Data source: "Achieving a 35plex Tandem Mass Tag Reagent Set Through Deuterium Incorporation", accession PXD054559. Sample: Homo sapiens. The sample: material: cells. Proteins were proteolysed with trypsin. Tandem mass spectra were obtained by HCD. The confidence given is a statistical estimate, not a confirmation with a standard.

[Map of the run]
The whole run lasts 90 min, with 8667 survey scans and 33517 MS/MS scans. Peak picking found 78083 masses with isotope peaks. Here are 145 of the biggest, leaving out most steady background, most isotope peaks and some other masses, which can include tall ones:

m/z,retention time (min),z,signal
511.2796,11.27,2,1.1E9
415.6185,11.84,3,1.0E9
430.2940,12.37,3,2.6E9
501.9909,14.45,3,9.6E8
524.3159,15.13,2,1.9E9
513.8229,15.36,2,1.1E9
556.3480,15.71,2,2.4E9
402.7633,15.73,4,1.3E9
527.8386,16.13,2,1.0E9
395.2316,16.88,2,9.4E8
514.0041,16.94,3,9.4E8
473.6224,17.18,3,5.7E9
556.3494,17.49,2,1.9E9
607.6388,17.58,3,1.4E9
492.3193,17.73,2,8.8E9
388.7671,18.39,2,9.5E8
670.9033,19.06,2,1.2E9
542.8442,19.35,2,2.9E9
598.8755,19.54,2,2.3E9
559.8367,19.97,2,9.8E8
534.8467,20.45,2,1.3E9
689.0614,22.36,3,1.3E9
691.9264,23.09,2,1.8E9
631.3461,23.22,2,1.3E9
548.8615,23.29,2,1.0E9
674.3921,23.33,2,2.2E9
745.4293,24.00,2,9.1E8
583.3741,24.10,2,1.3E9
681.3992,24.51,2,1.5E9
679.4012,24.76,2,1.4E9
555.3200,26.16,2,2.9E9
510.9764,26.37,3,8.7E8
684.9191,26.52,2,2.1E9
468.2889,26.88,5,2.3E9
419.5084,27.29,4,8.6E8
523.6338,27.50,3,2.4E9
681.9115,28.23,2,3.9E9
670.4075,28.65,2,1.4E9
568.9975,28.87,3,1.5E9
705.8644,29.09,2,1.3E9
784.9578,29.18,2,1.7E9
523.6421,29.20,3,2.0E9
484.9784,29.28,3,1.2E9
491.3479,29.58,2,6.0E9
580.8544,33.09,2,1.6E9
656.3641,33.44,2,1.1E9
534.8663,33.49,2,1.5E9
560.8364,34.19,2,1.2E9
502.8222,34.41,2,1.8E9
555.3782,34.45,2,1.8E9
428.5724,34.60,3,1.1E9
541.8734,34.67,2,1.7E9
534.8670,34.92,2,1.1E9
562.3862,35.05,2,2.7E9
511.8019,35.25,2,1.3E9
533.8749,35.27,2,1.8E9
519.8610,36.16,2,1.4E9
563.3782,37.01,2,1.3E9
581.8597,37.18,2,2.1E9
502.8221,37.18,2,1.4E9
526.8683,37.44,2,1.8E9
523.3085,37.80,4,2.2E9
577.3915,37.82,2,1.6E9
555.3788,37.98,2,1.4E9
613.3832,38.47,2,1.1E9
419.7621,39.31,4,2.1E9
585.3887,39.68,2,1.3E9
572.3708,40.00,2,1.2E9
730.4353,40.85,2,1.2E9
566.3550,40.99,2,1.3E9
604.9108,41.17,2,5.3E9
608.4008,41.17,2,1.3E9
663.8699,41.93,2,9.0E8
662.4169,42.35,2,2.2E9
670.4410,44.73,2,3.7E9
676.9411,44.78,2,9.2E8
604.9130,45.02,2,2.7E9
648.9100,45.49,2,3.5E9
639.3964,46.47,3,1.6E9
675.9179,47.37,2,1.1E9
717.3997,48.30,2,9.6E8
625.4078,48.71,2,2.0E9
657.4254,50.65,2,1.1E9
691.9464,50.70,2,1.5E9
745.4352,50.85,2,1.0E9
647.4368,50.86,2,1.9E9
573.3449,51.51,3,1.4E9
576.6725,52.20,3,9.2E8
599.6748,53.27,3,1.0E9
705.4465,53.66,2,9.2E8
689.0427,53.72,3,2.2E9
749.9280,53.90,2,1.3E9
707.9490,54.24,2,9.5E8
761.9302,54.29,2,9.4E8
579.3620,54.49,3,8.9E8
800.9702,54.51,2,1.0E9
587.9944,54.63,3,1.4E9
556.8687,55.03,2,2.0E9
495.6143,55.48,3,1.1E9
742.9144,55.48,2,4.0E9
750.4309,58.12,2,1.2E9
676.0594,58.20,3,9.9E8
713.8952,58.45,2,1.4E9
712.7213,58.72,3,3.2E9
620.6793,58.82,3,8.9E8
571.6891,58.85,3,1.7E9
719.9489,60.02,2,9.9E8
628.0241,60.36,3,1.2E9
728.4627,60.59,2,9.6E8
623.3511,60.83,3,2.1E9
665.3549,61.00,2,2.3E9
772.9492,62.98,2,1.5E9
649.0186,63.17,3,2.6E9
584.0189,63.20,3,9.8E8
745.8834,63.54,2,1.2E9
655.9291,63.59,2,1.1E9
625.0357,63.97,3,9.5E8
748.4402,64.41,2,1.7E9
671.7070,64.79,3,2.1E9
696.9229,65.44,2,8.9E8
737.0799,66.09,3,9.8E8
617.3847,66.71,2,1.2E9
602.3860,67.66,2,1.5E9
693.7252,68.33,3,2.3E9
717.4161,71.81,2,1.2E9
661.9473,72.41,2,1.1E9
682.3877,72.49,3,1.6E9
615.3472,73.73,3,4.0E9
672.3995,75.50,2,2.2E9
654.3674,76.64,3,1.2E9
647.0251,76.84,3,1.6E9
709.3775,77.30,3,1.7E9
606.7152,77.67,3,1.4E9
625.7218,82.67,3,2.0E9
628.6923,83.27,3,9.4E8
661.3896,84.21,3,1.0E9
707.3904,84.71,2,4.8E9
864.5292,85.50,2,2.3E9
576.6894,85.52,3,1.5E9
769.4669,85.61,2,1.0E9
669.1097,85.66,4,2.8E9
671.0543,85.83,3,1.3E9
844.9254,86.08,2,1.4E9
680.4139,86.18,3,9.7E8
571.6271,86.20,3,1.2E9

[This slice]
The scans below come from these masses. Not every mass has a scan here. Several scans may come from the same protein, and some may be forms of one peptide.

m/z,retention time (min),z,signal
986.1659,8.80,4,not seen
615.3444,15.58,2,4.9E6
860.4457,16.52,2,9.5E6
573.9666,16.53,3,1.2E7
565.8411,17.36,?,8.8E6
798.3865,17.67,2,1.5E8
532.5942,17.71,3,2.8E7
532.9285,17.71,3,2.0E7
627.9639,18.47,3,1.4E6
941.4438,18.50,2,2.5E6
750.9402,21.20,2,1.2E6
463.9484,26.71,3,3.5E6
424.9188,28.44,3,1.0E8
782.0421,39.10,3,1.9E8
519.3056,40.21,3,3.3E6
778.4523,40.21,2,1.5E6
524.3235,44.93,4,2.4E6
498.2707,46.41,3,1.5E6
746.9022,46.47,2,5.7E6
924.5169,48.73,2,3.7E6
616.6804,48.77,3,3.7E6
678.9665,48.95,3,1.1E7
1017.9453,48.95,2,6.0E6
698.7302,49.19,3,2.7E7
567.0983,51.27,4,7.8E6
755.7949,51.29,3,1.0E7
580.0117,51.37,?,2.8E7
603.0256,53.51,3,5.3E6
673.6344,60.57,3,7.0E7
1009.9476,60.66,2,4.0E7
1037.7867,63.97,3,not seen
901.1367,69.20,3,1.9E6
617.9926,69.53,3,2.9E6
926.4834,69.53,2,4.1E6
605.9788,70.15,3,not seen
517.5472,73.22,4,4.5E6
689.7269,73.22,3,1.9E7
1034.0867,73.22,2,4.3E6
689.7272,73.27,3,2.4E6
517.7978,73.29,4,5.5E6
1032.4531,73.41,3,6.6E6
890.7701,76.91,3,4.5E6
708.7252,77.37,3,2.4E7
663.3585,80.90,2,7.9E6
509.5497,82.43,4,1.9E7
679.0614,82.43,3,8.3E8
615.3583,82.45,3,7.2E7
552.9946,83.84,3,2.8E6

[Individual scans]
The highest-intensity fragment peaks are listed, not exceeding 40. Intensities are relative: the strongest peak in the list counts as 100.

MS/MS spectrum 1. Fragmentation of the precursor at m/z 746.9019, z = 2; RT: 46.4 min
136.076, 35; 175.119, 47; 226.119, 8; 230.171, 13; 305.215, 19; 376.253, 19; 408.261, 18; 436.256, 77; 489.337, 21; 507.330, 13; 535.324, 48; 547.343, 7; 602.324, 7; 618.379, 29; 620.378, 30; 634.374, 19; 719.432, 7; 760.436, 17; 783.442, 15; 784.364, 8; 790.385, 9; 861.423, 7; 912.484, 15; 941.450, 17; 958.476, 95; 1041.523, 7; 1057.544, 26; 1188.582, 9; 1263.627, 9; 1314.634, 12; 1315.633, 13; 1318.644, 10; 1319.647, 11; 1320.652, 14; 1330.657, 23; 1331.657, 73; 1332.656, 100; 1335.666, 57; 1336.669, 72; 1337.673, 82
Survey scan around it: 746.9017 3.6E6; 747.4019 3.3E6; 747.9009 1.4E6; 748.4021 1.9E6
Candidate: (tmtpro)-MVPAGMGAGLER
P(correct): 99%
Other possibilities: none
Source protein: Heterogeneous nuclear ribonucleoprotein M (HNRNPM, P52272)
Labelled peaks: 175.119 = y1, 226.119 = int PAG, 305.215 = tag ion, 408.261 = a1, 436.256 = b1, 507.330 = a2, 535.324 = b2, 602.324 = y6, 760.436 = b5, 790.385 = y8, 861.423 = y9, 941.450 = y10-NH3, 958.476 = y10, 1057.544 = y11

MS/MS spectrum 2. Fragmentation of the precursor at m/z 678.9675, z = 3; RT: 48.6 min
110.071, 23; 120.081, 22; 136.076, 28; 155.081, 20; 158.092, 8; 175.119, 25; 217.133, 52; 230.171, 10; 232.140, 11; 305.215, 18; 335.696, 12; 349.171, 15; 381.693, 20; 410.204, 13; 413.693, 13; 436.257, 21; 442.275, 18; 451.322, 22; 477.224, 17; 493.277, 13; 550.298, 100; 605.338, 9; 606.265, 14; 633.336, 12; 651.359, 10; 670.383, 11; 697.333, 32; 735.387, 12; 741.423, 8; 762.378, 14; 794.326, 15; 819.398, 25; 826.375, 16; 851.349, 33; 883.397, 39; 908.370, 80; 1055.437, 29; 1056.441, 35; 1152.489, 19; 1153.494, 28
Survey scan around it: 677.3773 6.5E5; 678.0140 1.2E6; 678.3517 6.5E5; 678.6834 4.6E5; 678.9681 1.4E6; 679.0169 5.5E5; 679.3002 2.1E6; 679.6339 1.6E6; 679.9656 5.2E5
Candidate: (tmtpro)-MGGM(ox)EGPFGGGMENMGR
P(correct): 99%
Other possibilities: none
Source protein: Heterogeneous nuclear ribonucleoprotein M (HNRNPM, P52272)
Labelled peaks: 120.081 = imm F, 155.081 = int GP, 158.092 = y1-NH3, 175.119 = y1, 232.140 = y2, 305.215 = tag ion, 436.257 = b1, 477.224 = y4, 493.277 = b2, 550.298 = b3, 606.265 = y5, 633.336 = b4-CH4SO, 697.333 = b4, 762.378 = b5-CH4SO, 794.326 = y7, 819.398 = b6-CH4SO, 826.375 = b5, 851.349 = y8, 883.397 = b6, 908.370 = y9, 1055.437 = y10, 1056.441 = y10 isotope, 1152.489 = y11

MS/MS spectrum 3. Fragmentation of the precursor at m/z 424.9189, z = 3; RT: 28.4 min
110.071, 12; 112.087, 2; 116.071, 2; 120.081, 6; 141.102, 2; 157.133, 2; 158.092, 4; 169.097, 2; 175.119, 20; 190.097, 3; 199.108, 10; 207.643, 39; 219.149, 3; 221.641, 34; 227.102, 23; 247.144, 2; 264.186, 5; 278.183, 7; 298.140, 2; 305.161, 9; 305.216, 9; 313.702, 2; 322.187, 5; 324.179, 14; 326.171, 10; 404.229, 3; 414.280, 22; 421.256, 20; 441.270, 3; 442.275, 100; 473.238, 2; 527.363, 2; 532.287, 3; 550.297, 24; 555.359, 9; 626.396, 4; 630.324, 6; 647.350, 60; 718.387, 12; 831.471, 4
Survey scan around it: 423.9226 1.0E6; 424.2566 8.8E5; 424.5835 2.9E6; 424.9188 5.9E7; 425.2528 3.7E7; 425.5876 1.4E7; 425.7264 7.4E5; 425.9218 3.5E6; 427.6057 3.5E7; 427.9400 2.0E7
Candidate: (tmtpro)-HLAPEVFR
P(correct): 99%
Other possibilities: none
Source protein: Actin-binding LIM protein 1 (ABLIM1, O14639)
Labelled peaks: 110.071 = imm H, 112.087 = imm R-NH3, 120.081 = imm F, 141.102 = int AP-CO, 158.092 = y1-NH3, 169.097 = int AP, 175.119 = y1, 199.108 = int PE-CO, 219.149 = int VF-CO, 221.641 = b1(2+), 227.102 = int PE, 247.144 = int VF, 278.183 = b2(2+), 298.140 = int APE, 305.161 = y2-NH3, 305.216 = tag ion, 313.702 = b3(2+), 322.187 = y2, 324.179 = y5(2+), 326.171 = int PEV, 404.229 = y3-NH3, 414.280 = a1, 421.256 = y3, 442.275 = b1, 473.238 = int PEVF, 527.363 = a2, 532.287 = y4-H2O, 550.297 = y4, 555.359 = b2, 626.396 = b3, 630.324 = y5-NH3, 647.350 = y5, 718.387 = y6, 831.471 = y7

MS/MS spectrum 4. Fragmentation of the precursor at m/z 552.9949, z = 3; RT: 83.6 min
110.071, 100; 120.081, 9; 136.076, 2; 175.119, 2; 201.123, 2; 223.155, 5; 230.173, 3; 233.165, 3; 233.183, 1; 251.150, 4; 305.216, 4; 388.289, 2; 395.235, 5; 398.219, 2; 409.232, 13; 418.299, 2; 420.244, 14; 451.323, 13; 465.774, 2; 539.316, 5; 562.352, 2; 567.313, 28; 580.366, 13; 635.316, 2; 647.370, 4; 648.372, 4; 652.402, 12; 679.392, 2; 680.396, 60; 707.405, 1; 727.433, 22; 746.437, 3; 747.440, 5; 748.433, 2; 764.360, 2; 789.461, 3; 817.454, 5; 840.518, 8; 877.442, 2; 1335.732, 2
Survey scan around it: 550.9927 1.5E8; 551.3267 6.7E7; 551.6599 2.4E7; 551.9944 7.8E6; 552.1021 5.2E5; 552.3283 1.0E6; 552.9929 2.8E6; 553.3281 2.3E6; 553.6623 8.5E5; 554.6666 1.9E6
Candidate: (tmtpro)-DFLHLFEK(tmtpro)
P(correct): 99%
Other possibilities: none
Source protein: GTP-binding protein 10 (GTPBP10, A4D1E9)
Labelled peaks: 110.071 = imm H, 120.081 = imm F, 223.155 = int LH-CO, 251.150 = int LH, 305.216 = tag ion, 398.219 = int FLH, 409.232 = b4(2+), 420.244 = b1, 451.323 = y1, 465.774 = b5(2+), 562.352 = y2-H2O, 567.313 = b2, 580.366 = y2, 652.402 = a3, 680.396 = b3, 727.433 = y3, 789.461 = a4, 817.454 = b4, 840.518 = y4

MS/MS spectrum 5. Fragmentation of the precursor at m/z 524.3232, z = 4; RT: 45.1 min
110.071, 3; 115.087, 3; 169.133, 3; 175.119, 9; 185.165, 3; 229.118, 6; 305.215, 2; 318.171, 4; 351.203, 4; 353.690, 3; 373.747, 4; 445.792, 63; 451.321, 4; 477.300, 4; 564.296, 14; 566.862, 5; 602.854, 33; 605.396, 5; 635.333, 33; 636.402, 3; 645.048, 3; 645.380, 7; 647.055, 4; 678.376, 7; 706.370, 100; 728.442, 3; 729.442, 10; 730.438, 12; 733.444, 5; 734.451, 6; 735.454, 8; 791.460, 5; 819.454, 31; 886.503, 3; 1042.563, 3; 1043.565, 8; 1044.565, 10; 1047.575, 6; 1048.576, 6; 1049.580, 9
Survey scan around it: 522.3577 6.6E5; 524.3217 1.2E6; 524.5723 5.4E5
Candidate: (tmtpro)-ATIRPVFDPSK(tmtpro)VR
P(correct): 90%
Other possibilities: none
Source protein: Filamin-C (FLNC, Q14315)
Labelled peaks: 175.119 = y1, 305.215 = tag ion, 373.747 = b4(2+), 445.792 = y5(2+), 477.300 = b2, 602.854 = b8(2+)

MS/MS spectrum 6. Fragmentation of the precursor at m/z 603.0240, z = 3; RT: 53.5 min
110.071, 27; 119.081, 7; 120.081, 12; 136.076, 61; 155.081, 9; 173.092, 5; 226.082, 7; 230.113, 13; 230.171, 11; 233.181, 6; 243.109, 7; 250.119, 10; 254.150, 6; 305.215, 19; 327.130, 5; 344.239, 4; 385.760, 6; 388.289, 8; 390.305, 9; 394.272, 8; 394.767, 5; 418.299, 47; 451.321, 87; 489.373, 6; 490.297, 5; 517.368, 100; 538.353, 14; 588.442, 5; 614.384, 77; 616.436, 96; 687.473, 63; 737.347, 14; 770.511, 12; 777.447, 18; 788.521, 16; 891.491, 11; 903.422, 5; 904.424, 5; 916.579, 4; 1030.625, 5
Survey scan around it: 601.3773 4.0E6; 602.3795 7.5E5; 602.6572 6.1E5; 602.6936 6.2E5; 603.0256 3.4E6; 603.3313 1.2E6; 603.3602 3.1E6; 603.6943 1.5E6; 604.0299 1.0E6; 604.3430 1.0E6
Candidate: (tmtpro)-LVVATQNYYK(tmtpro)
P(correct): 99%
Other possibilities: none
Source protein: AP-4 complex accessory subunit RUSC2 (RUSC2, Q8N2Y8)
Labelled peaks: 136.076 = imm Y, 155.081 = int AT-H2O, 173.092 = int AT, 230.113 = int TQ, 243.109 = int QN, 305.215 = tag ion, 390.305 = a1, 418.299 = b1, 451.321 = y1, 489.373 = a2, 517.368 = b2, 588.442 = a3, 614.384 = y2, 616.436 = b3, 687.473 = b4, 770.511 = b5-H2O, 777.447 = y3, 788.521 = b5, 891.491 = y4, 916.579 = b6, 1030.625 = b7

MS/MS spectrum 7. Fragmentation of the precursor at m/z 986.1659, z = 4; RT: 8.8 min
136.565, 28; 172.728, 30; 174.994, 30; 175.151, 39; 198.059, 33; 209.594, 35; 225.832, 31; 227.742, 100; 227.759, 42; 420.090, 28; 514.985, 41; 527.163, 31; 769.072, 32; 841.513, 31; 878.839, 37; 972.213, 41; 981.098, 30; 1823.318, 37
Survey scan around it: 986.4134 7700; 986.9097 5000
Candidate: not identified

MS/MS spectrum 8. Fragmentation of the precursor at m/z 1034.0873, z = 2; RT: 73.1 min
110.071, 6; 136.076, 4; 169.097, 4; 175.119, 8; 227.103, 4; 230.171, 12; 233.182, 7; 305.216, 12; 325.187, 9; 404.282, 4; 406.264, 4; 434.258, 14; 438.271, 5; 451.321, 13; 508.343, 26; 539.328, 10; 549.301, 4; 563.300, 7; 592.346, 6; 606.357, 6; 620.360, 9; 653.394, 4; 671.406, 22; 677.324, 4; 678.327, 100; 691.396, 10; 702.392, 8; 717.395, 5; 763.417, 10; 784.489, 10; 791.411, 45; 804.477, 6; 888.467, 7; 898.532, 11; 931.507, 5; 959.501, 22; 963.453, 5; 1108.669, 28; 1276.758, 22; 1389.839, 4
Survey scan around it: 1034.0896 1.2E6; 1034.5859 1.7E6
Candidate: (tmtpro)-EEDIPAPLNLYGK(tmtpro)
P(correct): 99%
Other possibilities: none
Source protein: Methionine adenosyltransferase 2 subunit beta (MAT2B, Q9NZL9)
Labelled peaks: 136.076 = imm Y, 169.097 = int PA, 305.216 = tag ion, 325.187 = int PLN, 406.264 = a1, 434.258 = b1, 438.271 = int PLNL, 451.321 = y1, 508.343 = y2, 563.300 = b2, 606.357 = int PAPLNL, 653.394 = y3-H2O, 671.406 = y3, 678.327 = b3, 763.417 = a4, 784.489 = y4, 791.411 = b4, 888.467 = b5, 898.532 = y5, 931.507 = a6, 959.501 = b6, 1108.669 = y7, 1276.758 = y9, 1389.839 = y10

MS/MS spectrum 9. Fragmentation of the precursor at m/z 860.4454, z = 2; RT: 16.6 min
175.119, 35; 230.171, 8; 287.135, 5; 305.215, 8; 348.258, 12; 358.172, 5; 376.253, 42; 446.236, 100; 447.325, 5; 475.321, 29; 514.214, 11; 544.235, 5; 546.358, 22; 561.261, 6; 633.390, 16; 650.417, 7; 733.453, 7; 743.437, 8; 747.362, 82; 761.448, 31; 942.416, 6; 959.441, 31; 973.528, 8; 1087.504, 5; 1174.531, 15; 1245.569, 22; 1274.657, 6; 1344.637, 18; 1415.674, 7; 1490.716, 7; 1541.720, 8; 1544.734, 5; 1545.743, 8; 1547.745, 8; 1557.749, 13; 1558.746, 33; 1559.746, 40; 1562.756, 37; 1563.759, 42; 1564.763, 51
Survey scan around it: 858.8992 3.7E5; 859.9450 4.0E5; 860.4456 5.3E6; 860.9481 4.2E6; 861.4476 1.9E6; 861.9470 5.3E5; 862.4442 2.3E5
Candidate: (tmtpro)-AVASQPDSVDAAER
P(correct): 99%
Other possibilities: none
Source protein: 4'-phosphopantetheine phosphatase (PANK4, Q9NVE7)
Labelled peaks: 175.119 = y1, 287.135 = y2-NH3, 305.215 = tag ion, 348.258 = a1, 358.172 = y3-NH3, 376.253 = b1, 446.236 = y4, 447.325 = a2, 475.321 = b2, 514.214 = int PDSVD, 544.235 = y5-NH3, 546.358 = b3, 561.261 = y5, 633.390 = b4, 733.453 = a5, 743.437 = b5-H2O, 747.362 = y7, 761.448 = b5, 942.416 = y9-NH3, 959.441 = y9, 973.528 = b7, 1087.504 = y10, 1174.531 = y11, 1245.569 = y12, 1274.657 = b10, 1344.637 = y13

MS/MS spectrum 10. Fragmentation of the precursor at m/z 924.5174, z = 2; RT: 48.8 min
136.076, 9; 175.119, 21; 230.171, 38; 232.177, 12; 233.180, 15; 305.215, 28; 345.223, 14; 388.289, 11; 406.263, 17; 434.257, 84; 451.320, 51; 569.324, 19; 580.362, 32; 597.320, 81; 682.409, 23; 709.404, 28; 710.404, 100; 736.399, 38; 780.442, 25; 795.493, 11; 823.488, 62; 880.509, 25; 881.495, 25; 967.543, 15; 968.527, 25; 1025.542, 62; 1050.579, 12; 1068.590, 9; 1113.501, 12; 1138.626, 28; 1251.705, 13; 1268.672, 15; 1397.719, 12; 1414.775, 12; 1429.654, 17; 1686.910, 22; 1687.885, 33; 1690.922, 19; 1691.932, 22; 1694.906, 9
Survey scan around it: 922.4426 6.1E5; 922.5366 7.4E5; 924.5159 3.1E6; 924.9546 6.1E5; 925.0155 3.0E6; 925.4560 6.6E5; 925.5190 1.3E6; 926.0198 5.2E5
Candidate: (tmtpro)-EYLLGSTAEEK(tmtpro)
P(correct): 99%
Other possibilities: none
Source protein: Eukaryotic translation elongation factor 1 epsilon-1 (EEF1E1, O43324)
Labelled peaks: 136.076 = imm Y, 305.215 = tag ion, 406.263 = a1, 434.257 = b1, 451.320 = y1, 569.324 = a2, 580.362 = y2, 597.320 = b2, 682.409 = a3, 709.404 = y3, 710.404 = b3, 780.442 = y4, 795.493 = a4, 823.488 = b4, 880.509 = b5, 881.495 = y5, 967.543 = b6, 968.527 = y6, 1025.542 = y7, 1050.579 = b7-H2O, 1068.590 = b7, 1138.626 = y8, 1251.705 = y9, 1268.672 = b9, 1397.719 = b10, 1414.775 = y10

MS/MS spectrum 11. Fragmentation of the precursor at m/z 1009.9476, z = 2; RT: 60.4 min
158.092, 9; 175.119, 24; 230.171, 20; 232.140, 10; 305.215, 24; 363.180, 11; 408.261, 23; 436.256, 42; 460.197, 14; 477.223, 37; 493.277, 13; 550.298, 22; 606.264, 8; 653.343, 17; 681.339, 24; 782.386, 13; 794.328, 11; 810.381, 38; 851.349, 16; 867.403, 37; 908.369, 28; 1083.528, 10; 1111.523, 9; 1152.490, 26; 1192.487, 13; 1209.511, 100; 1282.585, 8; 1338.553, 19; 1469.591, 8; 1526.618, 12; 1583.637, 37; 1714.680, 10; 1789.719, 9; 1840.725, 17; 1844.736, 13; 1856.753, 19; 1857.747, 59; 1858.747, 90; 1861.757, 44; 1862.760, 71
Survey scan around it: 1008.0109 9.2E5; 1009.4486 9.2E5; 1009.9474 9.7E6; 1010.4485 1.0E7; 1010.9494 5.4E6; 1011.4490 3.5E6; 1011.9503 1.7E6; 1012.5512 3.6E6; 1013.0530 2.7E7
Relative to scan 2, the neutral mass is about 16.00 Da lighter. Recurring here: scan 2's y1, y2, y4, y5, y7, y8, y9 and y11. Shifted by that mass: scan 2's b4 to 681.339, b5 to 810.381, b6 to 867.403.
Candidate: (tmtpro)-MGGMEGPFGGGMENMGR
P(correct): 99%
Other possibilities: none
Source protein: Heterogeneous nuclear ribonucleoprotein M (HNRNPM, P52272)
Labelled peaks: 158.092 = y1-NH3, 175.119 = y1, 232.140 = y2, 305.215 = tag ion, 363.180 = y3, 408.261 = a1, 436.256 = b1, 460.197 = y4-NH3, 477.223 = y4, 493.277 = b2, 550.298 = b3, 606.264 = y5, 653.343 = a4, 681.339 = b4, 782.386 = a5, 794.328 = y7, 810.381 = b5, 851.349 = y8, 867.403 = b6, 908.369 = y9, 1083.528 = a8, 1111.523 = b8, 1152.490 = y11, 1192.487 = y12-NH3, 1209.511 = y12, 1282.585 = b11, 1338.553 = y13, 1469.591 = y14, 1526.618 = y15, 1583.637 = y16

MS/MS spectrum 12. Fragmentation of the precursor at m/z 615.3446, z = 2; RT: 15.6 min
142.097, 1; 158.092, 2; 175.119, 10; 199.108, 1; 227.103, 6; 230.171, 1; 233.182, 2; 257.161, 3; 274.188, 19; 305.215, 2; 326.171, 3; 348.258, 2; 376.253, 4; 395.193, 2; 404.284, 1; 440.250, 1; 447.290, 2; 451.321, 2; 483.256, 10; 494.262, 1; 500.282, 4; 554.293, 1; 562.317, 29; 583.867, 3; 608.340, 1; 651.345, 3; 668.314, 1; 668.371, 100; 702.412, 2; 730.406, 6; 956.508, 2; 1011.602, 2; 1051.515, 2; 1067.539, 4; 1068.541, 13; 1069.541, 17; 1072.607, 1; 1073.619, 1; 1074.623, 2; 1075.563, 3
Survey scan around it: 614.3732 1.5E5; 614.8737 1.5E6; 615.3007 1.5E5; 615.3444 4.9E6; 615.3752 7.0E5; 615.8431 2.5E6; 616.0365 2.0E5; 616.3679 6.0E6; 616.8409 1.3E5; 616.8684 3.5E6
Candidate: (tmtpro)-AADPAPEVR
P(correct): 99%
Other possibilities: none
Source protein: Mitotic interactor and substrate of PLK1 (MISP, Q8IVT2)
Labelled peaks: 158.092 = y1-NH3, 175.119 = y1, 199.108 = int PE-CO, 227.103 = int PE, 257.161 = y2-NH3, 274.188 = y2, 305.215 = tag ion, 326.171 = int PEV, 348.258 = a1, 376.253 = b1, 395.193 = int PAPE, 447.290 = b2, 483.256 = y4-NH3, 494.262 = int PAPEV, 500.282 = y4, 554.293 = y5-NH3, 562.317 = b3, 651.345 = y6-NH3, 668.371 = y6, 702.412 = a5, 730.406 = b5, 956.508 = b7

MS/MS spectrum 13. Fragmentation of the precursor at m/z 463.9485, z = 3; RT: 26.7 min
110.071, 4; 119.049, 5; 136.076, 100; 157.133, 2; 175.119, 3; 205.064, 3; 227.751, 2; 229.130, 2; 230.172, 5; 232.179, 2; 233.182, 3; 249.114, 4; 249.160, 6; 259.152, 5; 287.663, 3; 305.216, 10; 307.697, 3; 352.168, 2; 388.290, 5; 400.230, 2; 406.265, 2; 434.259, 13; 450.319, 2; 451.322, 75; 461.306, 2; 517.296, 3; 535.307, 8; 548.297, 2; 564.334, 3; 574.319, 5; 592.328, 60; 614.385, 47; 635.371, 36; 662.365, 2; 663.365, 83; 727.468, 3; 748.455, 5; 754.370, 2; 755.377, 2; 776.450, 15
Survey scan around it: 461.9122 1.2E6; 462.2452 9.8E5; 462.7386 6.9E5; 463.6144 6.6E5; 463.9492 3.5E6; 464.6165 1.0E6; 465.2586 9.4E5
Candidate: (tmtpro)-ETGALYK(tmtpro)
P(correct): 99%
Other possibilities: none
Source protein: UDP-glucose:glycoprotein glucosyltransferase 1 (UGGT1, Q9NYU2)
Labelled peaks: 136.076 = imm Y, 305.216 = tag ion, 307.697 = y2(2+), 406.265 = a1, 434.259 = b1, 451.322 = y1, 517.296 = b2-H2O, 535.307 = b2, 564.334 = a3, 574.319 = b3-H2O, 592.328 = b3, 614.385 = y2, 635.371 = a4, 663.365 = b4, 727.468 = y3, 748.455 = a5, 776.450 = b5

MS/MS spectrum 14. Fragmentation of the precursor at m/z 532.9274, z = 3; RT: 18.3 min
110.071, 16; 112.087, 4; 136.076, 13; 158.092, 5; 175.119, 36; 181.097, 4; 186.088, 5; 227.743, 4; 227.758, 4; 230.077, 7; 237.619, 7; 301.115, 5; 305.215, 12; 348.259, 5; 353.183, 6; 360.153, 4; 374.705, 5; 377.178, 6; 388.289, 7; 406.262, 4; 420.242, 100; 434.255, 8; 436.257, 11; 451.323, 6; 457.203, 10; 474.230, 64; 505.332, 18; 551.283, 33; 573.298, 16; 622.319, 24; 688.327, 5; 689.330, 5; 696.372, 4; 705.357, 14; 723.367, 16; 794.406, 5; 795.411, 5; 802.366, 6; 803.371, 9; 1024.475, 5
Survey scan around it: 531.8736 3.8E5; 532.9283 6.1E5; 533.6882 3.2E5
Candidate: (tmtpro)-MDATANDVPSDR isolated at M+1
P(correct): 99%
Other possibilities: none
Source protein: Protein disulfide-isomerase A4 (PDIA4, P13667)
Labelled peaks: 112.087 = imm R-NH3, 158.092 = y1-NH3, 175.119 = y1, 186.088 = int AN, 230.077 = int ND, 237.619 = y4(2+), 301.115 = int AND, 305.215 = tag ion, 360.153 = y3-NH3, 377.178 = y3, 436.257 = b1, 457.203 = y4-NH3, 474.230 = y4, 551.283 = b2, 573.298 = y5, 622.319 = b3, 688.327 = y6, 689.330 = y6 isotope, 705.357 = b4-H2O, 723.367 = b4, 794.406 = b5, 795.411 = b5 isotope, 802.366 = y7, 803.371 = y7 isotope

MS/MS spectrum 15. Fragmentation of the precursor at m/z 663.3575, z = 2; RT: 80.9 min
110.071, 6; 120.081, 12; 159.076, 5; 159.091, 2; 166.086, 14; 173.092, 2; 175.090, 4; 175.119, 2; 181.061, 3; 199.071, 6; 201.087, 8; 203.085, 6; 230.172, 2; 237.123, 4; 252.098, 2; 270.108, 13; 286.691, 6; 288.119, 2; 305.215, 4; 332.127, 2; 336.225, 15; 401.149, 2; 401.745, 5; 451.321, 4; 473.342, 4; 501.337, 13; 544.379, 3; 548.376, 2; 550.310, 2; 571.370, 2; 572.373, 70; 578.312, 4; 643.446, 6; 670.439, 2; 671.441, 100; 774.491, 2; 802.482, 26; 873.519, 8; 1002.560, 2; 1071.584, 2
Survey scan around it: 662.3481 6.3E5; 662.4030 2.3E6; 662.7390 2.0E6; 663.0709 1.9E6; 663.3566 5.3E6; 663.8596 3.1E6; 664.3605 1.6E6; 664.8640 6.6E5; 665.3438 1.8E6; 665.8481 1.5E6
Candidate: (tmtpro)-PVAVMAESAF
P(correct): 99%
Other possibilities: none
Source protein: COP9 signalosome complex subunit 8 (COPS8, Q99627)
Labelled peaks: 120.081 = imm F, 159.076 = int SA, 166.086 = y1, 173.092 = int AE-CO, 175.090 = int MA-CO, 201.087 = int AE, 203.085 = int MA, 237.123 = y2, 270.108 = int AES-H2O, 288.119 = int AES, 305.215 = tag ion, 332.127 = int MAE, 473.342 = a2, 501.337 = b2, 544.379 = a3, 572.373 = b3, 643.446 = a4, 671.441 = b4, 774.491 = a5, 802.482 = b5, 873.519 = b6, 1002.560 = b7, 1071.584 = b8-H2O

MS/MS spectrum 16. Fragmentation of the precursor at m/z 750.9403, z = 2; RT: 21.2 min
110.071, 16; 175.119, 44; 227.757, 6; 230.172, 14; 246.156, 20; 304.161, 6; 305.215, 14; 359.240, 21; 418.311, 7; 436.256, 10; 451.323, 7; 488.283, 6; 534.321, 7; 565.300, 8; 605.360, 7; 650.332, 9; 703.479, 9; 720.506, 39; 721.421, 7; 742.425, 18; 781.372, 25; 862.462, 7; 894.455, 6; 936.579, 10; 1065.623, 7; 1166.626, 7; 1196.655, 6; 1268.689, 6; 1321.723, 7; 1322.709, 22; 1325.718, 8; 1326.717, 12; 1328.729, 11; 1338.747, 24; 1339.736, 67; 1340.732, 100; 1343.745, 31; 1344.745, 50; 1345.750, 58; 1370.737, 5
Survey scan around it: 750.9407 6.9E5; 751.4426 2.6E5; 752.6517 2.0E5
Candidate: (tmtpro)-METDIK(tmtpro)R
P(correct): 90%
Other possibilities: none
Source protein: Protein LLP homolog (LLPH, Q9BRT6)
Labelled peaks: 175.119 = y1, 305.215 = tag ion, 436.256 = b1, 565.300 = b2, 703.479 = y3-NH3, 720.506 = y3, 742.425 = p-NH3(2+), 781.372 = b4, 894.455 = b5, 936.579 = y5, 1065.623 = y6

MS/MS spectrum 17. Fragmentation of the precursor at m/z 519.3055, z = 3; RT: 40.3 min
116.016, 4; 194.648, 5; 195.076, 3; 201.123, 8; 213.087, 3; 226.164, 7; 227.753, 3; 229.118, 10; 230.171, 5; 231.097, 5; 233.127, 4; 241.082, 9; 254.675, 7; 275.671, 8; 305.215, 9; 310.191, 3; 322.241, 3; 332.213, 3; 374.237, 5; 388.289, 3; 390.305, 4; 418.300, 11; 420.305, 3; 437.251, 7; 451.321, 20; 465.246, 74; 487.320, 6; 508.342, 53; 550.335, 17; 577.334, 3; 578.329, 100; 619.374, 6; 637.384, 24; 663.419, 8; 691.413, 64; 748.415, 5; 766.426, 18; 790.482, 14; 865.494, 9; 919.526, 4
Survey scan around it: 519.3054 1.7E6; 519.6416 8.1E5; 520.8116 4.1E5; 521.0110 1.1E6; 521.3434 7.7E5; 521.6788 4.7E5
Candidate: (tmtpro)-C(cam)IIVEEGK(tmtpro)
P(correct): 99%
Other possibilities: none
Source protein: Destrin (DSTN, P60981)
Labelled peaks: 201.123 = int VE-CO, 226.164 = y1(2+), 229.118 = int VE, 254.675 = y2(2+), 305.215 = tag ion, 310.191 = y3-H2O(2+), 437.251 = a1, 451.321 = y1, 465.246 = b1, 508.342 = y2, 550.335 = a2, 578.329 = b2, 619.374 = y3-H2O, 637.384 = y3, 663.419 = a3, 691.413 = b3, 748.415 = y4-H2O, 766.426 = y4, 790.482 = b4, 865.494 = y5, 919.526 = b5

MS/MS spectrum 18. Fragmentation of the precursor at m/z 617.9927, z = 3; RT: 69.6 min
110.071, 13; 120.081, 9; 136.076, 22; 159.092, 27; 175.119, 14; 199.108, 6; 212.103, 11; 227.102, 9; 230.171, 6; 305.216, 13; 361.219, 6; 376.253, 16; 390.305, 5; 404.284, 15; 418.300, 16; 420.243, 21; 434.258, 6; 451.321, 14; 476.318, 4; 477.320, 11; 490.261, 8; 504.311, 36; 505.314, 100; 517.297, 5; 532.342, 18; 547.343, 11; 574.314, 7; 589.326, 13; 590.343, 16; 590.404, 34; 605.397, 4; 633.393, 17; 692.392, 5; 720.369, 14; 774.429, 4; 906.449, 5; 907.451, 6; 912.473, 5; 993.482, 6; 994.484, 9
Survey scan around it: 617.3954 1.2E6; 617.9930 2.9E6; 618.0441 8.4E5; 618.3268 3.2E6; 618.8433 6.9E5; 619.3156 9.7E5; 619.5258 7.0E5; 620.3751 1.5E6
Candidate: (tmtpro)-LNTPESWMVESVR
P(correct): 99%
Other possibilities: none
Source protein: UDP-glucose:glycoprotein glucosyltransferase 1 (UGGT1, Q9NYU2)
Labelled peaks: 159.092 = imm W, 175.119 = y1, 305.216 = tag ion, 361.219 = y3, 390.305 = a1, 418.300 = b1, 490.261 = y4, 532.342 = b2, 589.326 = y5, 605.397 = a3, 633.393 = b3, 720.369 = y6, 906.449 = y7, 993.482 = y8

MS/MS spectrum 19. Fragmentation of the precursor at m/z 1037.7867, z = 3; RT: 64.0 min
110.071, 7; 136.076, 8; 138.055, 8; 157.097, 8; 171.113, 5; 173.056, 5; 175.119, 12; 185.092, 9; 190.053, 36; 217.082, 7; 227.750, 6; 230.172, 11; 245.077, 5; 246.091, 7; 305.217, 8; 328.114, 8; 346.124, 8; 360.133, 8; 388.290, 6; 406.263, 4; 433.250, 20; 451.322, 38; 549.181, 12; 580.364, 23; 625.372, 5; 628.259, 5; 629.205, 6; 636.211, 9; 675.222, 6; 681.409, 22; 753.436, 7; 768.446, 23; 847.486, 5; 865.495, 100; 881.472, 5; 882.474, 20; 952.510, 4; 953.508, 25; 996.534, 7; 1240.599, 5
Candidate: (ac)-M(ox)MNNSGYSDAGLGLGDETDEMPSTEK(tmtpro)
P(correct): 75%
Other possibilities: (ac)-MM(ox)NNSGYSDAGLGLGDETDEMPSTEK(tmtpro) - 10%
The fragments leave the site open.
Source protein: Filamin-C (FLNC, Q14315)
Labelled peaks (top candidate): 136.076 = imm Y, 157.097 = int PS-CO, 171.113 = int GL, 173.056 = int GD, 185.092 = int PS, 190.053 = b1, 217.082 = int TD, 245.077 = int DE, 246.091 = int MN, 305.217 = tag ion, 328.114 = int DET-H2O, 346.124 = int DET, 360.133 = int MNN, 433.250 = y5(2+), 451.322 = y1, 549.181 = b4, 580.364 = y2, 636.211 = b5, 675.222 = b6-H2O, 681.409 = y3, 768.446 = y4, 847.486 = y5-H2O, 865.495 = y5, 996.534 = y6, 1240.599 = y8

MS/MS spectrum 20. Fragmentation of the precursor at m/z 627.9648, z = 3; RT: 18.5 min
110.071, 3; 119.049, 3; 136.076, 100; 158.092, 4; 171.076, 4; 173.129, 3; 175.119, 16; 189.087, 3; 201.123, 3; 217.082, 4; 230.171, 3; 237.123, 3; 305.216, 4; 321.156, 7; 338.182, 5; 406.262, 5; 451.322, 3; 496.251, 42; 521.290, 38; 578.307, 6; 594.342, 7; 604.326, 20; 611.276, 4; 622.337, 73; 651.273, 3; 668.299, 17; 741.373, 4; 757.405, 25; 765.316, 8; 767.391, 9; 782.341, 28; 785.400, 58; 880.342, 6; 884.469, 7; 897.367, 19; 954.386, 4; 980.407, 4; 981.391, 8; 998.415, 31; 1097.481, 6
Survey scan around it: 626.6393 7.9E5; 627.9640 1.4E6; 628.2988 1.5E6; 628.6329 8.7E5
Candidate: (tmtpro)-TDTYVTDNGDGTYR
P(correct): 99%
Other possibilities: none
Source protein: Filamin-C (FLNC, Q14315)
Labelled peaks: 136.076 = imm Y, 158.092 = y1-NH3, 173.129 = int VT-CO, 175.119 = y1, 189.087 = int DT-CO, 201.123 = int VT, 217.082 = int DT, 305.216 = tag ion, 321.156 = y2-NH3, 338.182 = y2, 406.262 = b1, 496.251 = y4, 521.290 = b2, 594.342 = a3, 604.326 = b3-H2O, 611.276 = y5, 622.337 = b3, 651.273 = y6-NH3, 668.299 = y6, 757.405 = a4, 765.316 = y7-NH3, 767.391 = b4-H2O, 782.341 = y7, 785.400 = b4, 880.342 = y8-NH3, 884.469 = b5, 897.367 = y8, 980.407 = y9-H2O, 981.391 = y9-NH3, 998.415 = y9, 1097.481 = y10

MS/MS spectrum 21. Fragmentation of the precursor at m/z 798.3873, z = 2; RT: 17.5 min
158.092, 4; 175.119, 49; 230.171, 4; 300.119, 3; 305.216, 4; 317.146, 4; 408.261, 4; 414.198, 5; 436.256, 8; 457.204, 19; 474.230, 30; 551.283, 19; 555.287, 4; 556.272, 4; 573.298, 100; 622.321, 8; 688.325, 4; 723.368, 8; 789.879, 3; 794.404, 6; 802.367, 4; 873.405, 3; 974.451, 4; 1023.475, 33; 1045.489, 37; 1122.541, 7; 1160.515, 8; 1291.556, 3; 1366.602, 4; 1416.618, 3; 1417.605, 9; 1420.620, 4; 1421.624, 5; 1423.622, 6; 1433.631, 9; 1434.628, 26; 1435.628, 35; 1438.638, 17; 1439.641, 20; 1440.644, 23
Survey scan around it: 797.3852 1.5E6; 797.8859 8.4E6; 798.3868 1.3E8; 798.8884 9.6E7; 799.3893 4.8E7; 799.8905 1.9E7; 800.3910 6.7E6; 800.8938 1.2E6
Candidate: (tmtpro)-MDATANDVPSDR
P(correct): 99%
Other possibilities: none
Source protein: Protein disulfide-isomerase A4 (PDIA4, P13667)
Labelled peaks: 158.092 = y1-NH3, 175.119 = y1, 300.119 = int PSD, 305.216 = tag ion, 408.261 = a1, 436.256 = b1, 457.204 = y4-NH3, 474.230 = y4, 551.283 = b2, 555.287 = y5-H2O, 556.272 = y5-NH3, 573.298 = y5, 622.321 = b3, 688.325 = y6, 723.368 = b4, 789.879 = p-NH3(2+), 794.404 = b5, 802.367 = y7, 873.405 = y8, 974.451 = y9, 1023.475 = b7, 1045.489 = y10, 1122.541 = b8, 1160.515 = y11

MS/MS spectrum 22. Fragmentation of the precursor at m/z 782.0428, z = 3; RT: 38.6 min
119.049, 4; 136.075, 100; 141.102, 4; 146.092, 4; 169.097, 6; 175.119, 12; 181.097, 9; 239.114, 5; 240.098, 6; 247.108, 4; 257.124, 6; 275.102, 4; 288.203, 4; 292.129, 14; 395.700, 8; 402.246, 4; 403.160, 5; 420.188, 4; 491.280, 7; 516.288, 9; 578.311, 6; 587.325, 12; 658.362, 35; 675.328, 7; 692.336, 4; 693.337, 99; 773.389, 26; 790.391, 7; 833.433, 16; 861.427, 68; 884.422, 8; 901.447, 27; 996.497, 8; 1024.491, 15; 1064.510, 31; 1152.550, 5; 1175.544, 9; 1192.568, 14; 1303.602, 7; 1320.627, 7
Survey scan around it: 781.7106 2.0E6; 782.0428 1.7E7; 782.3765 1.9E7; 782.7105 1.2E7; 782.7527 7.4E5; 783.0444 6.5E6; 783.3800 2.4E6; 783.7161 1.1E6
Candidate: (tmtpro)-GESDPAYQQYQDAANNLR
P(correct): 99%
Other possibilities: none
Source protein: Protein disulfide-isomerase A4 (PDIA4, P13667)
Labelled peaks: 136.075 = imm Y, 141.102 = int PA-CO, 169.097 = int PA, 175.119 = y1, 257.124 = int QQ, 288.203 = y2, 292.129 = int YQ, 402.246 = y3, 420.188 = int YQQ, 491.280 = b2, 516.288 = y4, 578.311 = b3, 587.325 = y5, 658.362 = y6, 675.328 = b4-H2O, 693.337 = b4, 773.389 = y7, 790.391 = b5, 833.433 = a6, 861.427 = b6, 884.422 = y8-NH3, 901.447 = y8, 996.497 = a7, 1024.491 = b7, 1064.510 = y9, 1152.550 = b8, 1175.544 = y10-NH3, 1192.568 = y10, 1303.602 = y11-NH3, 1320.627 = y11

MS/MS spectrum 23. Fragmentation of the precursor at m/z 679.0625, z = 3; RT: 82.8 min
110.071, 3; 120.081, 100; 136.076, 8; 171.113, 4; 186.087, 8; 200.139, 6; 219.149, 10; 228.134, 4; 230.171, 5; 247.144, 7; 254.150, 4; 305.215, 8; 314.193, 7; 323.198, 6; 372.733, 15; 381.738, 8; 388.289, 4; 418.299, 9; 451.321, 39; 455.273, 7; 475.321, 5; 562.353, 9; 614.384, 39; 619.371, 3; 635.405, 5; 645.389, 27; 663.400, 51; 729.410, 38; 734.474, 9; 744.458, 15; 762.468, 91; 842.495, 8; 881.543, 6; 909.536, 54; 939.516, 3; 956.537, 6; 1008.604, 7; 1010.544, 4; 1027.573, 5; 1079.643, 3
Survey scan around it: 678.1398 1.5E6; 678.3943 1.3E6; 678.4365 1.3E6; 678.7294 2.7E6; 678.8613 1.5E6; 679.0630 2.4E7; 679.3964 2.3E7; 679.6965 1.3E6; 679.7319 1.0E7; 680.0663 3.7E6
Candidate: (tmtpro)-LGSTVFVANLDYK(tmtpro)
P(correct): 99%
Other possibilities: none
Source protein: Heterogeneous nuclear ribonucleoprotein M (HNRNPM, P52272)
Labelled peaks: 120.081 = imm F, 136.076 = imm Y, 171.113 = int VA, 186.087 = int AN, 200.139 = int NL-CO, 219.149 = int VF-CO, 228.134 = int NL, 247.144 = int VF, 305.215 = tag ion, 418.299 = b1, 451.321 = y1, 475.321 = b2, 562.353 = b3, 614.384 = y2, 635.405 = a4, 645.389 = b4-H2O, 663.400 = b4, 729.410 = y3, 734.474 = a5, 744.458 = b5-H2O, 762.468 = b5, 842.495 = y4, 881.543 = a6, 909.536 = b6, 939.516 = y5-NH3, 956.537 = y5, 1008.604 = b7, 1010.544 = y6-NH3, 1027.573 = y6, 1079.643 = b8

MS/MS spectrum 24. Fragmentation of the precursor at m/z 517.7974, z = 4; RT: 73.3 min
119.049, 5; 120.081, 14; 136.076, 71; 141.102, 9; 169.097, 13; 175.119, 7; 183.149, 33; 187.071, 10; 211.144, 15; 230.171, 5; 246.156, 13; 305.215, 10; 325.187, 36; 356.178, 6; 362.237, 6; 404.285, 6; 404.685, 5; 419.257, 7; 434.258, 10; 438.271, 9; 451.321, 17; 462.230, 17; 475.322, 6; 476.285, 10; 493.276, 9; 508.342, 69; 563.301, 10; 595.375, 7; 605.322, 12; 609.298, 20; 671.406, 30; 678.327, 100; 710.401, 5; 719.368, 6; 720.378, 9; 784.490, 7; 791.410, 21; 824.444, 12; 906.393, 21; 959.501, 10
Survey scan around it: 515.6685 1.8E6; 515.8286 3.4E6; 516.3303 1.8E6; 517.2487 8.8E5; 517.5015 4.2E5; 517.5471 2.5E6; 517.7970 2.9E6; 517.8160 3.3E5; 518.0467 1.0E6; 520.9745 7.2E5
Candidate: (tmtpro)-EEDIPAPLNLYGK(tmtpro) isolated at M+1
P(correct): 99%
Other possibilities: none
Source protein: Methionine adenosyltransferase 2 subunit beta (MAT2B, Q9NZL9)
Labelled peaks: 136.076 = imm Y, 141.102 = int PA-CO, 169.097 = int PA, 183.149 = int IP-CO, 211.144 = int IP, 305.215 = tag ion, 325.187 = int PLN, 434.258 = b1, 438.271 = int PLNL, 451.321 = y1, 493.276 = int PAPLN, 508.342 = y2, 563.301 = b2, 671.406 = y3, 678.327 = b3, 784.490 = y4, 791.410 = b4, 959.501 = b6

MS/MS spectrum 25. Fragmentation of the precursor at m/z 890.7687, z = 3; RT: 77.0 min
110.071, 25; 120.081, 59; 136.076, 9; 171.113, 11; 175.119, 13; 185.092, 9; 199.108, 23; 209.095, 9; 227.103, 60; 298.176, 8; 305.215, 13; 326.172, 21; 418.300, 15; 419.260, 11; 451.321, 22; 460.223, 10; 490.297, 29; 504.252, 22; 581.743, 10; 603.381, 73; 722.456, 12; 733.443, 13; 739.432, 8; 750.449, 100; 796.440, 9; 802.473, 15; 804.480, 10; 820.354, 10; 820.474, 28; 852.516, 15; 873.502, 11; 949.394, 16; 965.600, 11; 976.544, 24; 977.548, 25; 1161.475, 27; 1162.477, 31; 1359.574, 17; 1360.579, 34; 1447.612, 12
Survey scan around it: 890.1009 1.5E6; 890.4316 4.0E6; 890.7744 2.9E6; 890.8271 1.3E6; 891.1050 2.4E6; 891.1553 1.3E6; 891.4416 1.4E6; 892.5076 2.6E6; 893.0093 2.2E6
Candidate: (tmtpro)-NALFPEVFSPTPDENSDQNSR isolated at M+2
P(correct): 99%
Other possibilities: none
Source protein: Mitotic interactor and substrate of PLK1 (MISP, Q8IVT2)
Labelled peaks: 120.081 = imm F, 171.113 = int PT-CO, 175.119 = y1, 185.092 = int SP, 199.108 = int PT, 227.103 = int PE, 305.215 = tag ion, 326.172 = int PEV, 419.260 = b1, 490.297 = b2, 504.252 = y4, 603.381 = b3, 722.456 = a4, 750.449 = b4, 820.354 = y7, 949.394 = y8, 976.544 = b6, 977.548 = b6 isotope, 1161.475 = y10, 1162.477 = y10 isotope, 1359.574 = y12, 1360.579 = y12 isotope

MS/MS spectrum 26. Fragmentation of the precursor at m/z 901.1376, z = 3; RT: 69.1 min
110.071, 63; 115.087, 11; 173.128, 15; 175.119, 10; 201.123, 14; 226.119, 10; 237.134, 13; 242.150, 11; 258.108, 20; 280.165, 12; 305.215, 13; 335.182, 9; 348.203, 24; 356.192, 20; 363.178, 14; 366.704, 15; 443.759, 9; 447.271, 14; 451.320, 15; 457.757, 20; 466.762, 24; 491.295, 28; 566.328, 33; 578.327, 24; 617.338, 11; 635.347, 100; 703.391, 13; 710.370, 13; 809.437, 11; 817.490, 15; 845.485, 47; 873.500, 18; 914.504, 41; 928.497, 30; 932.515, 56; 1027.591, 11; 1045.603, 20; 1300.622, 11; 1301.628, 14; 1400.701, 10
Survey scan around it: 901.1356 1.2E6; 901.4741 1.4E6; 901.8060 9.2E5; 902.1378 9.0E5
Candidate: (tmtpro)-WSGPLSLQEVDEQPQHPLHVT
P(correct): 99%
Other possibilities: none
Source protein: Phosphatidylethanolamine-binding protein 1 (PEBP1, P30086)
Labelled peaks: 110.071 = imm H, 201.123 = y2-H2O, 226.119 = int QP, 237.134 = int HV, 242.150 = int LQ, 258.108 = int QE, 305.215 = tag ion, 348.203 = int HPL, 356.192 = y3, 363.178 = int PQH, 447.271 = int PLHV, 491.295 = b1, 566.328 = y5, 578.327 = b2, 617.338 = b3-H2O, 635.347 = b3, 703.391 = y6, 710.370 = int PQHPLH, 817.490 = a5, 845.485 = b5, 914.504 = b6-H2O, 928.497 = y8, 932.515 = b6, 1027.591 = b7-H2O, 1045.603 = b7, 1300.622 = y11, 1301.628 = y11 isotope

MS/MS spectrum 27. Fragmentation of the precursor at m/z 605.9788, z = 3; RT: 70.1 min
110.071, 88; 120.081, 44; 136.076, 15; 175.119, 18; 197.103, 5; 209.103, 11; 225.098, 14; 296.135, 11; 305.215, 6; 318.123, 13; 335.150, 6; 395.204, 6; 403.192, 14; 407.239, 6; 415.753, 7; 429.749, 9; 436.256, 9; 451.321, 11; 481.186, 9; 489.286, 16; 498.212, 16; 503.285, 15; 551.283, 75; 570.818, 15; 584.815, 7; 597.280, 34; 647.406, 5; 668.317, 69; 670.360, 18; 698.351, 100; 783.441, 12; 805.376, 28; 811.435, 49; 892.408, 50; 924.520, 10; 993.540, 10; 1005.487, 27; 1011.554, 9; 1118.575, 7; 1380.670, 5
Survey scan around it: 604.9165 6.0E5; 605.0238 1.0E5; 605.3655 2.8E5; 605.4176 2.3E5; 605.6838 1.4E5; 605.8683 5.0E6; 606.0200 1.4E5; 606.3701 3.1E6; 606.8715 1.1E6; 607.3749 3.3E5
Candidate: (tmtpro)-MDFILSHAVYC(cam)R
P(correct): 99%
Other possibilities: none
Source protein: UDP-glucose:glycoprotein glucosyltransferase 1 (UGGT1, Q9NYU2)
Labelled peaks: 110.071 = imm H, 120.081 = imm F, 136.076 = imm Y, 175.119 = y1, 197.103 = int SH-CO, 209.103 = int HA, 225.098 = int SH, 296.135 = int SHA, 305.215 = tag ion, 318.123 = y2-NH3, 335.150 = y2, 395.204 = int SHAV, 403.192 = y6(2+), 436.256 = b1, 481.186 = y3-NH3, 498.212 = y3, 551.283 = b2, 597.280 = y4, 668.317 = y5, 670.360 = a3, 698.351 = b3, 783.441 = a4, 805.376 = y6, 811.435 = b4, 892.408 = y7, 924.520 = b5, 993.540 = b6-H2O, 1005.487 = y8, 1011.554 = b6, 1118.575 = y9, 1380.670 = y11

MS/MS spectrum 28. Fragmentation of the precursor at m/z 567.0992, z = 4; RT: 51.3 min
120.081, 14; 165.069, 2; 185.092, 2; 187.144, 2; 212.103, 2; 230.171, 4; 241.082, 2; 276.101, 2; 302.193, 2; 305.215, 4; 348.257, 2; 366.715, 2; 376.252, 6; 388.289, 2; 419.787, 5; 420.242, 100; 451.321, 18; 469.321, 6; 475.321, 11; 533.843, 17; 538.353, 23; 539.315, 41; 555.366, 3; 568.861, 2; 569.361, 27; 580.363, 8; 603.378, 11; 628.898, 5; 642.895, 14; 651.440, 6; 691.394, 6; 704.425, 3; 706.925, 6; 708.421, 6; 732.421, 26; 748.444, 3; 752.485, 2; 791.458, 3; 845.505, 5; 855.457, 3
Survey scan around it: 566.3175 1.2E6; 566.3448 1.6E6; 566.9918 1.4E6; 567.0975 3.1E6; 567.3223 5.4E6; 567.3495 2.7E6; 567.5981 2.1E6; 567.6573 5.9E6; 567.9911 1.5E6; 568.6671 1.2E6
Candidate: (tmtpro)-TK(tmtpro)VEAFQTTISK(tmtpro)
P(correct): 99%
Other possibilities: none
Source protein: Proteasome activator complex subunit 2 (PSME2, Q9UL46)
Labelled peaks: 120.081 = imm F, 305.215 = tag ion, 419.787 = b2(2+), 451.321 = y1, 469.321 = b3(2+), 533.843 = b4(2+), 538.353 = y2, 569.361 = b5(2+), 642.895 = b6(2+), 651.440 = y3, 706.925 = b7(2+), 748.444 = b8-H2O(2+), 752.485 = y4

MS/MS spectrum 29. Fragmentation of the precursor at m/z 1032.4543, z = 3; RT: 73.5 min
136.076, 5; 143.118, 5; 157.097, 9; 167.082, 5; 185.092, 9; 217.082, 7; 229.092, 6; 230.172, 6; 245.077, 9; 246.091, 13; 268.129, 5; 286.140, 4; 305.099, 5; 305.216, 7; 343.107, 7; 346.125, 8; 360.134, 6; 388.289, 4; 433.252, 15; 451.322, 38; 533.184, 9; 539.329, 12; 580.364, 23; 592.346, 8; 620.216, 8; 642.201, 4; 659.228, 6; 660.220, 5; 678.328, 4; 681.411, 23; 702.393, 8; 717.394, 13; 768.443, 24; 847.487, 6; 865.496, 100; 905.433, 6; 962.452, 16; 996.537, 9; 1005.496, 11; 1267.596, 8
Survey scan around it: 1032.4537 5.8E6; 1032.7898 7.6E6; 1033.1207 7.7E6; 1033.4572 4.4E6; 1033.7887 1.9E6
Candidate: (ac)-MMNNSGYSDAGLGLGDETDEMPSTEK(tmtpro)
P(correct): 90%
Other possibilities: none
Source protein: Filamin-C (FLNC, Q14315)
Labelled peaks: 136.076 = imm Y, 157.097 = int PS-CO, 167.082 = int PS-H2O, 185.092 = int PS, 217.082 = int TD, 229.092 = int NN, 245.077 = int DE, 246.091 = int MN, 286.140 = int LGD, 305.099 = b2, 305.216 = tag ion, 346.125 = int DET, 360.134 = int MNN, 433.252 = y5(2+), 451.322 = y1, 533.184 = b4, 580.364 = y2, 620.216 = b5, 659.228 = b6-H2O, 681.411 = y3, 768.443 = y4, 847.487 = y5-H2O, 865.496 = y5, 996.537 = y6

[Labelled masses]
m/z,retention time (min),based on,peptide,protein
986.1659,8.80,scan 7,unassigned,-
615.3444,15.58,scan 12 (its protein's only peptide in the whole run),(tmtpro)-AADPAPEVR,MISP (rests on one peptide)
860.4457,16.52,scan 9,(tmtpro)-AVASQPDSVDAAER,PANK4
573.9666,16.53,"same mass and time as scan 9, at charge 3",(tmtpro)-AVASQPDSVDAAER,PANK4
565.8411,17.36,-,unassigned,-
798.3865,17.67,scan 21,(tmtpro)-MDATANDVPSDR,PDIA4
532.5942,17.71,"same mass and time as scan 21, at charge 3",(tmtpro)-MDATANDVPSDR,PDIA4
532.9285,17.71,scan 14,(tmtpro)-MDATANDVPSDR isolated at M+1,PDIA4
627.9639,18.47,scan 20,(tmtpro)-TDTYVTDNGDGTYR,FLNC
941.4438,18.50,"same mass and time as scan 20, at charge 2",(tmtpro)-TDTYVTDNGDGTYR,FLNC
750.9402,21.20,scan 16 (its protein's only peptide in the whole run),(tmtpro)-METDIK(tmtpro)R,LLPH (rests on one peptide)
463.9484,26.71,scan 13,(tmtpro)-ETGALYK(tmtpro),UGGT1
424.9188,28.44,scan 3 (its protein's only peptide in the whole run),(tmtpro)-HLAPEVFR,ABLIM1 (rests on one peptide)
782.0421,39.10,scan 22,(tmtpro)-GESDPAYQQYQDAANNLR,PDIA4
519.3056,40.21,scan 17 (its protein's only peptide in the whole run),(tmtpro)-C(cam)IIVEEGK(tmtpro),DSTN (rests on one peptide)
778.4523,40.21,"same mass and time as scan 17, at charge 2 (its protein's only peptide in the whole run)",(tmtpro)-C(cam)IIVEEGK(tmtpro),DSTN (rests on one peptide)
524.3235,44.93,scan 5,(tmtpro)-ATIRPVFDPSK(tmtpro)VR,FLNC
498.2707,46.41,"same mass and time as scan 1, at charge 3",(tmtpro)-MVPAGMGAGLER,HNRNPM
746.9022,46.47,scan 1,(tmtpro)-MVPAGMGAGLER,HNRNPM
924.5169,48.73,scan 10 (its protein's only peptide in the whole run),(tmtpro)-EYLLGSTAEEK(tmtpro),EEF1E1 (rests on one peptide)
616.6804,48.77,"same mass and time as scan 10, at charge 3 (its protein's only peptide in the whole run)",(tmtpro)-EYLLGSTAEEK(tmtpro),EEF1E1 (rests on one peptide)
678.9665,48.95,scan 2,(tmtpro)-MGGM(ox)EGPFGGGMENMGR,HNRNPM
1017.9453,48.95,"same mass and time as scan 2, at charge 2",(tmtpro)-MGGM(ox)EGPFGGGMENMGR,HNRNPM
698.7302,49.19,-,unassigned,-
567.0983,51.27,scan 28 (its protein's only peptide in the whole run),(tmtpro)-TK(tmtpro)VEAFQTTISK(tmtpro),PSME2 (rests on one peptide)
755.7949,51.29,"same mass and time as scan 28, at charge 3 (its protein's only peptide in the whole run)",(tmtpro)-TK(tmtpro)VEAFQTTISK(tmtpro),PSME2 (rests on one peptide)
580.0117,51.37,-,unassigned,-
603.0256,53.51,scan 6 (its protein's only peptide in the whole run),(tmtpro)-LVVATQNYYK(tmtpro),RUSC2 (rests on one peptide)
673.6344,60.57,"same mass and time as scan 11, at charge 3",(tmtpro)-MGGMEGPFGGGMENMGR,HNRNPM
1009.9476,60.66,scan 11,(tmtpro)-MGGMEGPFGGGMENMGR,HNRNPM
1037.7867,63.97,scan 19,(ac)-M(ox)MNNSGYSDAGLGLGDETDEMPSTEK(tmtpro) (site uncertain),FLNC
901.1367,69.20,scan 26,(tmtpro)-WSGPLSLQEVDEQPQHPLHVT,PEBP1
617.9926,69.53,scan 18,(tmtpro)-LNTPESWMVESVR,UGGT1
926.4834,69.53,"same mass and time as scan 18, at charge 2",(tmtpro)-LNTPESWMVESVR,UGGT1
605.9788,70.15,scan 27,(tmtpro)-MDFILSHAVYC(cam)R,UGGT1
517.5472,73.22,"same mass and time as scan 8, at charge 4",(tmtpro)-EEDIPAPLNLYGK(tmtpro),MAT2B
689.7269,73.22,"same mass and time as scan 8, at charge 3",(tmtpro)-EEDIPAPLNLYGK(tmtpro),MAT2B
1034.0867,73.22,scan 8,(tmtpro)-EEDIPAPLNLYGK(tmtpro),MAT2B
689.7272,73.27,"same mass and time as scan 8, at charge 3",(tmtpro)-EEDIPAPLNLYGK(tmtpro),MAT2B
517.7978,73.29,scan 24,(tmtpro)-EEDIPAPLNLYGK(tmtpro) isolated at M+1,MAT2B
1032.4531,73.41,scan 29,(ac)-MMNNSGYSDAGLGLGDETDEMPSTEK(tmtpro),FLNC
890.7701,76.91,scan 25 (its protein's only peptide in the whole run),(tmtpro)-NALFPEVFSPTPDENSDQNSR isolated at M+2,MISP (rests on one peptide)
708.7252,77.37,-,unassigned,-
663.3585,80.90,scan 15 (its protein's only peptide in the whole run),(tmtpro)-PVAVMAESAF,COPS8 (rests on one peptide)
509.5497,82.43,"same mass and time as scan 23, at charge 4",(tmtpro)-LGSTVFVANLDYK(tmtpro),HNRNPM
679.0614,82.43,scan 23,(tmtpro)-LGSTVFVANLDYK(tmtpro),HNRNPM
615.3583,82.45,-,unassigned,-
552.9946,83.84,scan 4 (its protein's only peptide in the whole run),(tmtpro)-DFLHLFEK(tmtpro),GTPBP10 (rests on one peptide)

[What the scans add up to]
- Scans 1, 2, 11 and 23: 3 peptides of Heterogeneous nuclear ribonucleoprotein M (HNRNPM, P52272). These scans cover residues 202-214, 346-362 and 532-543 of its 730 residues.
- Scans 5, 19, 20 and 29: 3 peptides of Filamin-C (FLNC, Q14315). These scans cover residues 1-26, 1147-1159 and 1300-1313 of its 2725 residues.
- Scans 12 and 25: 2 peptides of Mitotic interactor and substrate of PLK1 (MISP, Q8IVT2). These scans cover residues 407-415 and 567-587 of its 679 residues.
- Scans 13, 18 and 27: 3 peptides of UDP-glucose:glycoprotein glucosyltransferase 1 (UGGT1, Q9NYU2). These scans cover residues 870-881, 1074-1086 and 1532-1538 of its 1555 residues.
- Scans 14, 21 and 22: 2 peptides of Protein disulfide-isomerase A4 (PDIA4, P13667). These scans cover residues 314-331 and 583-594 of its 645 residues.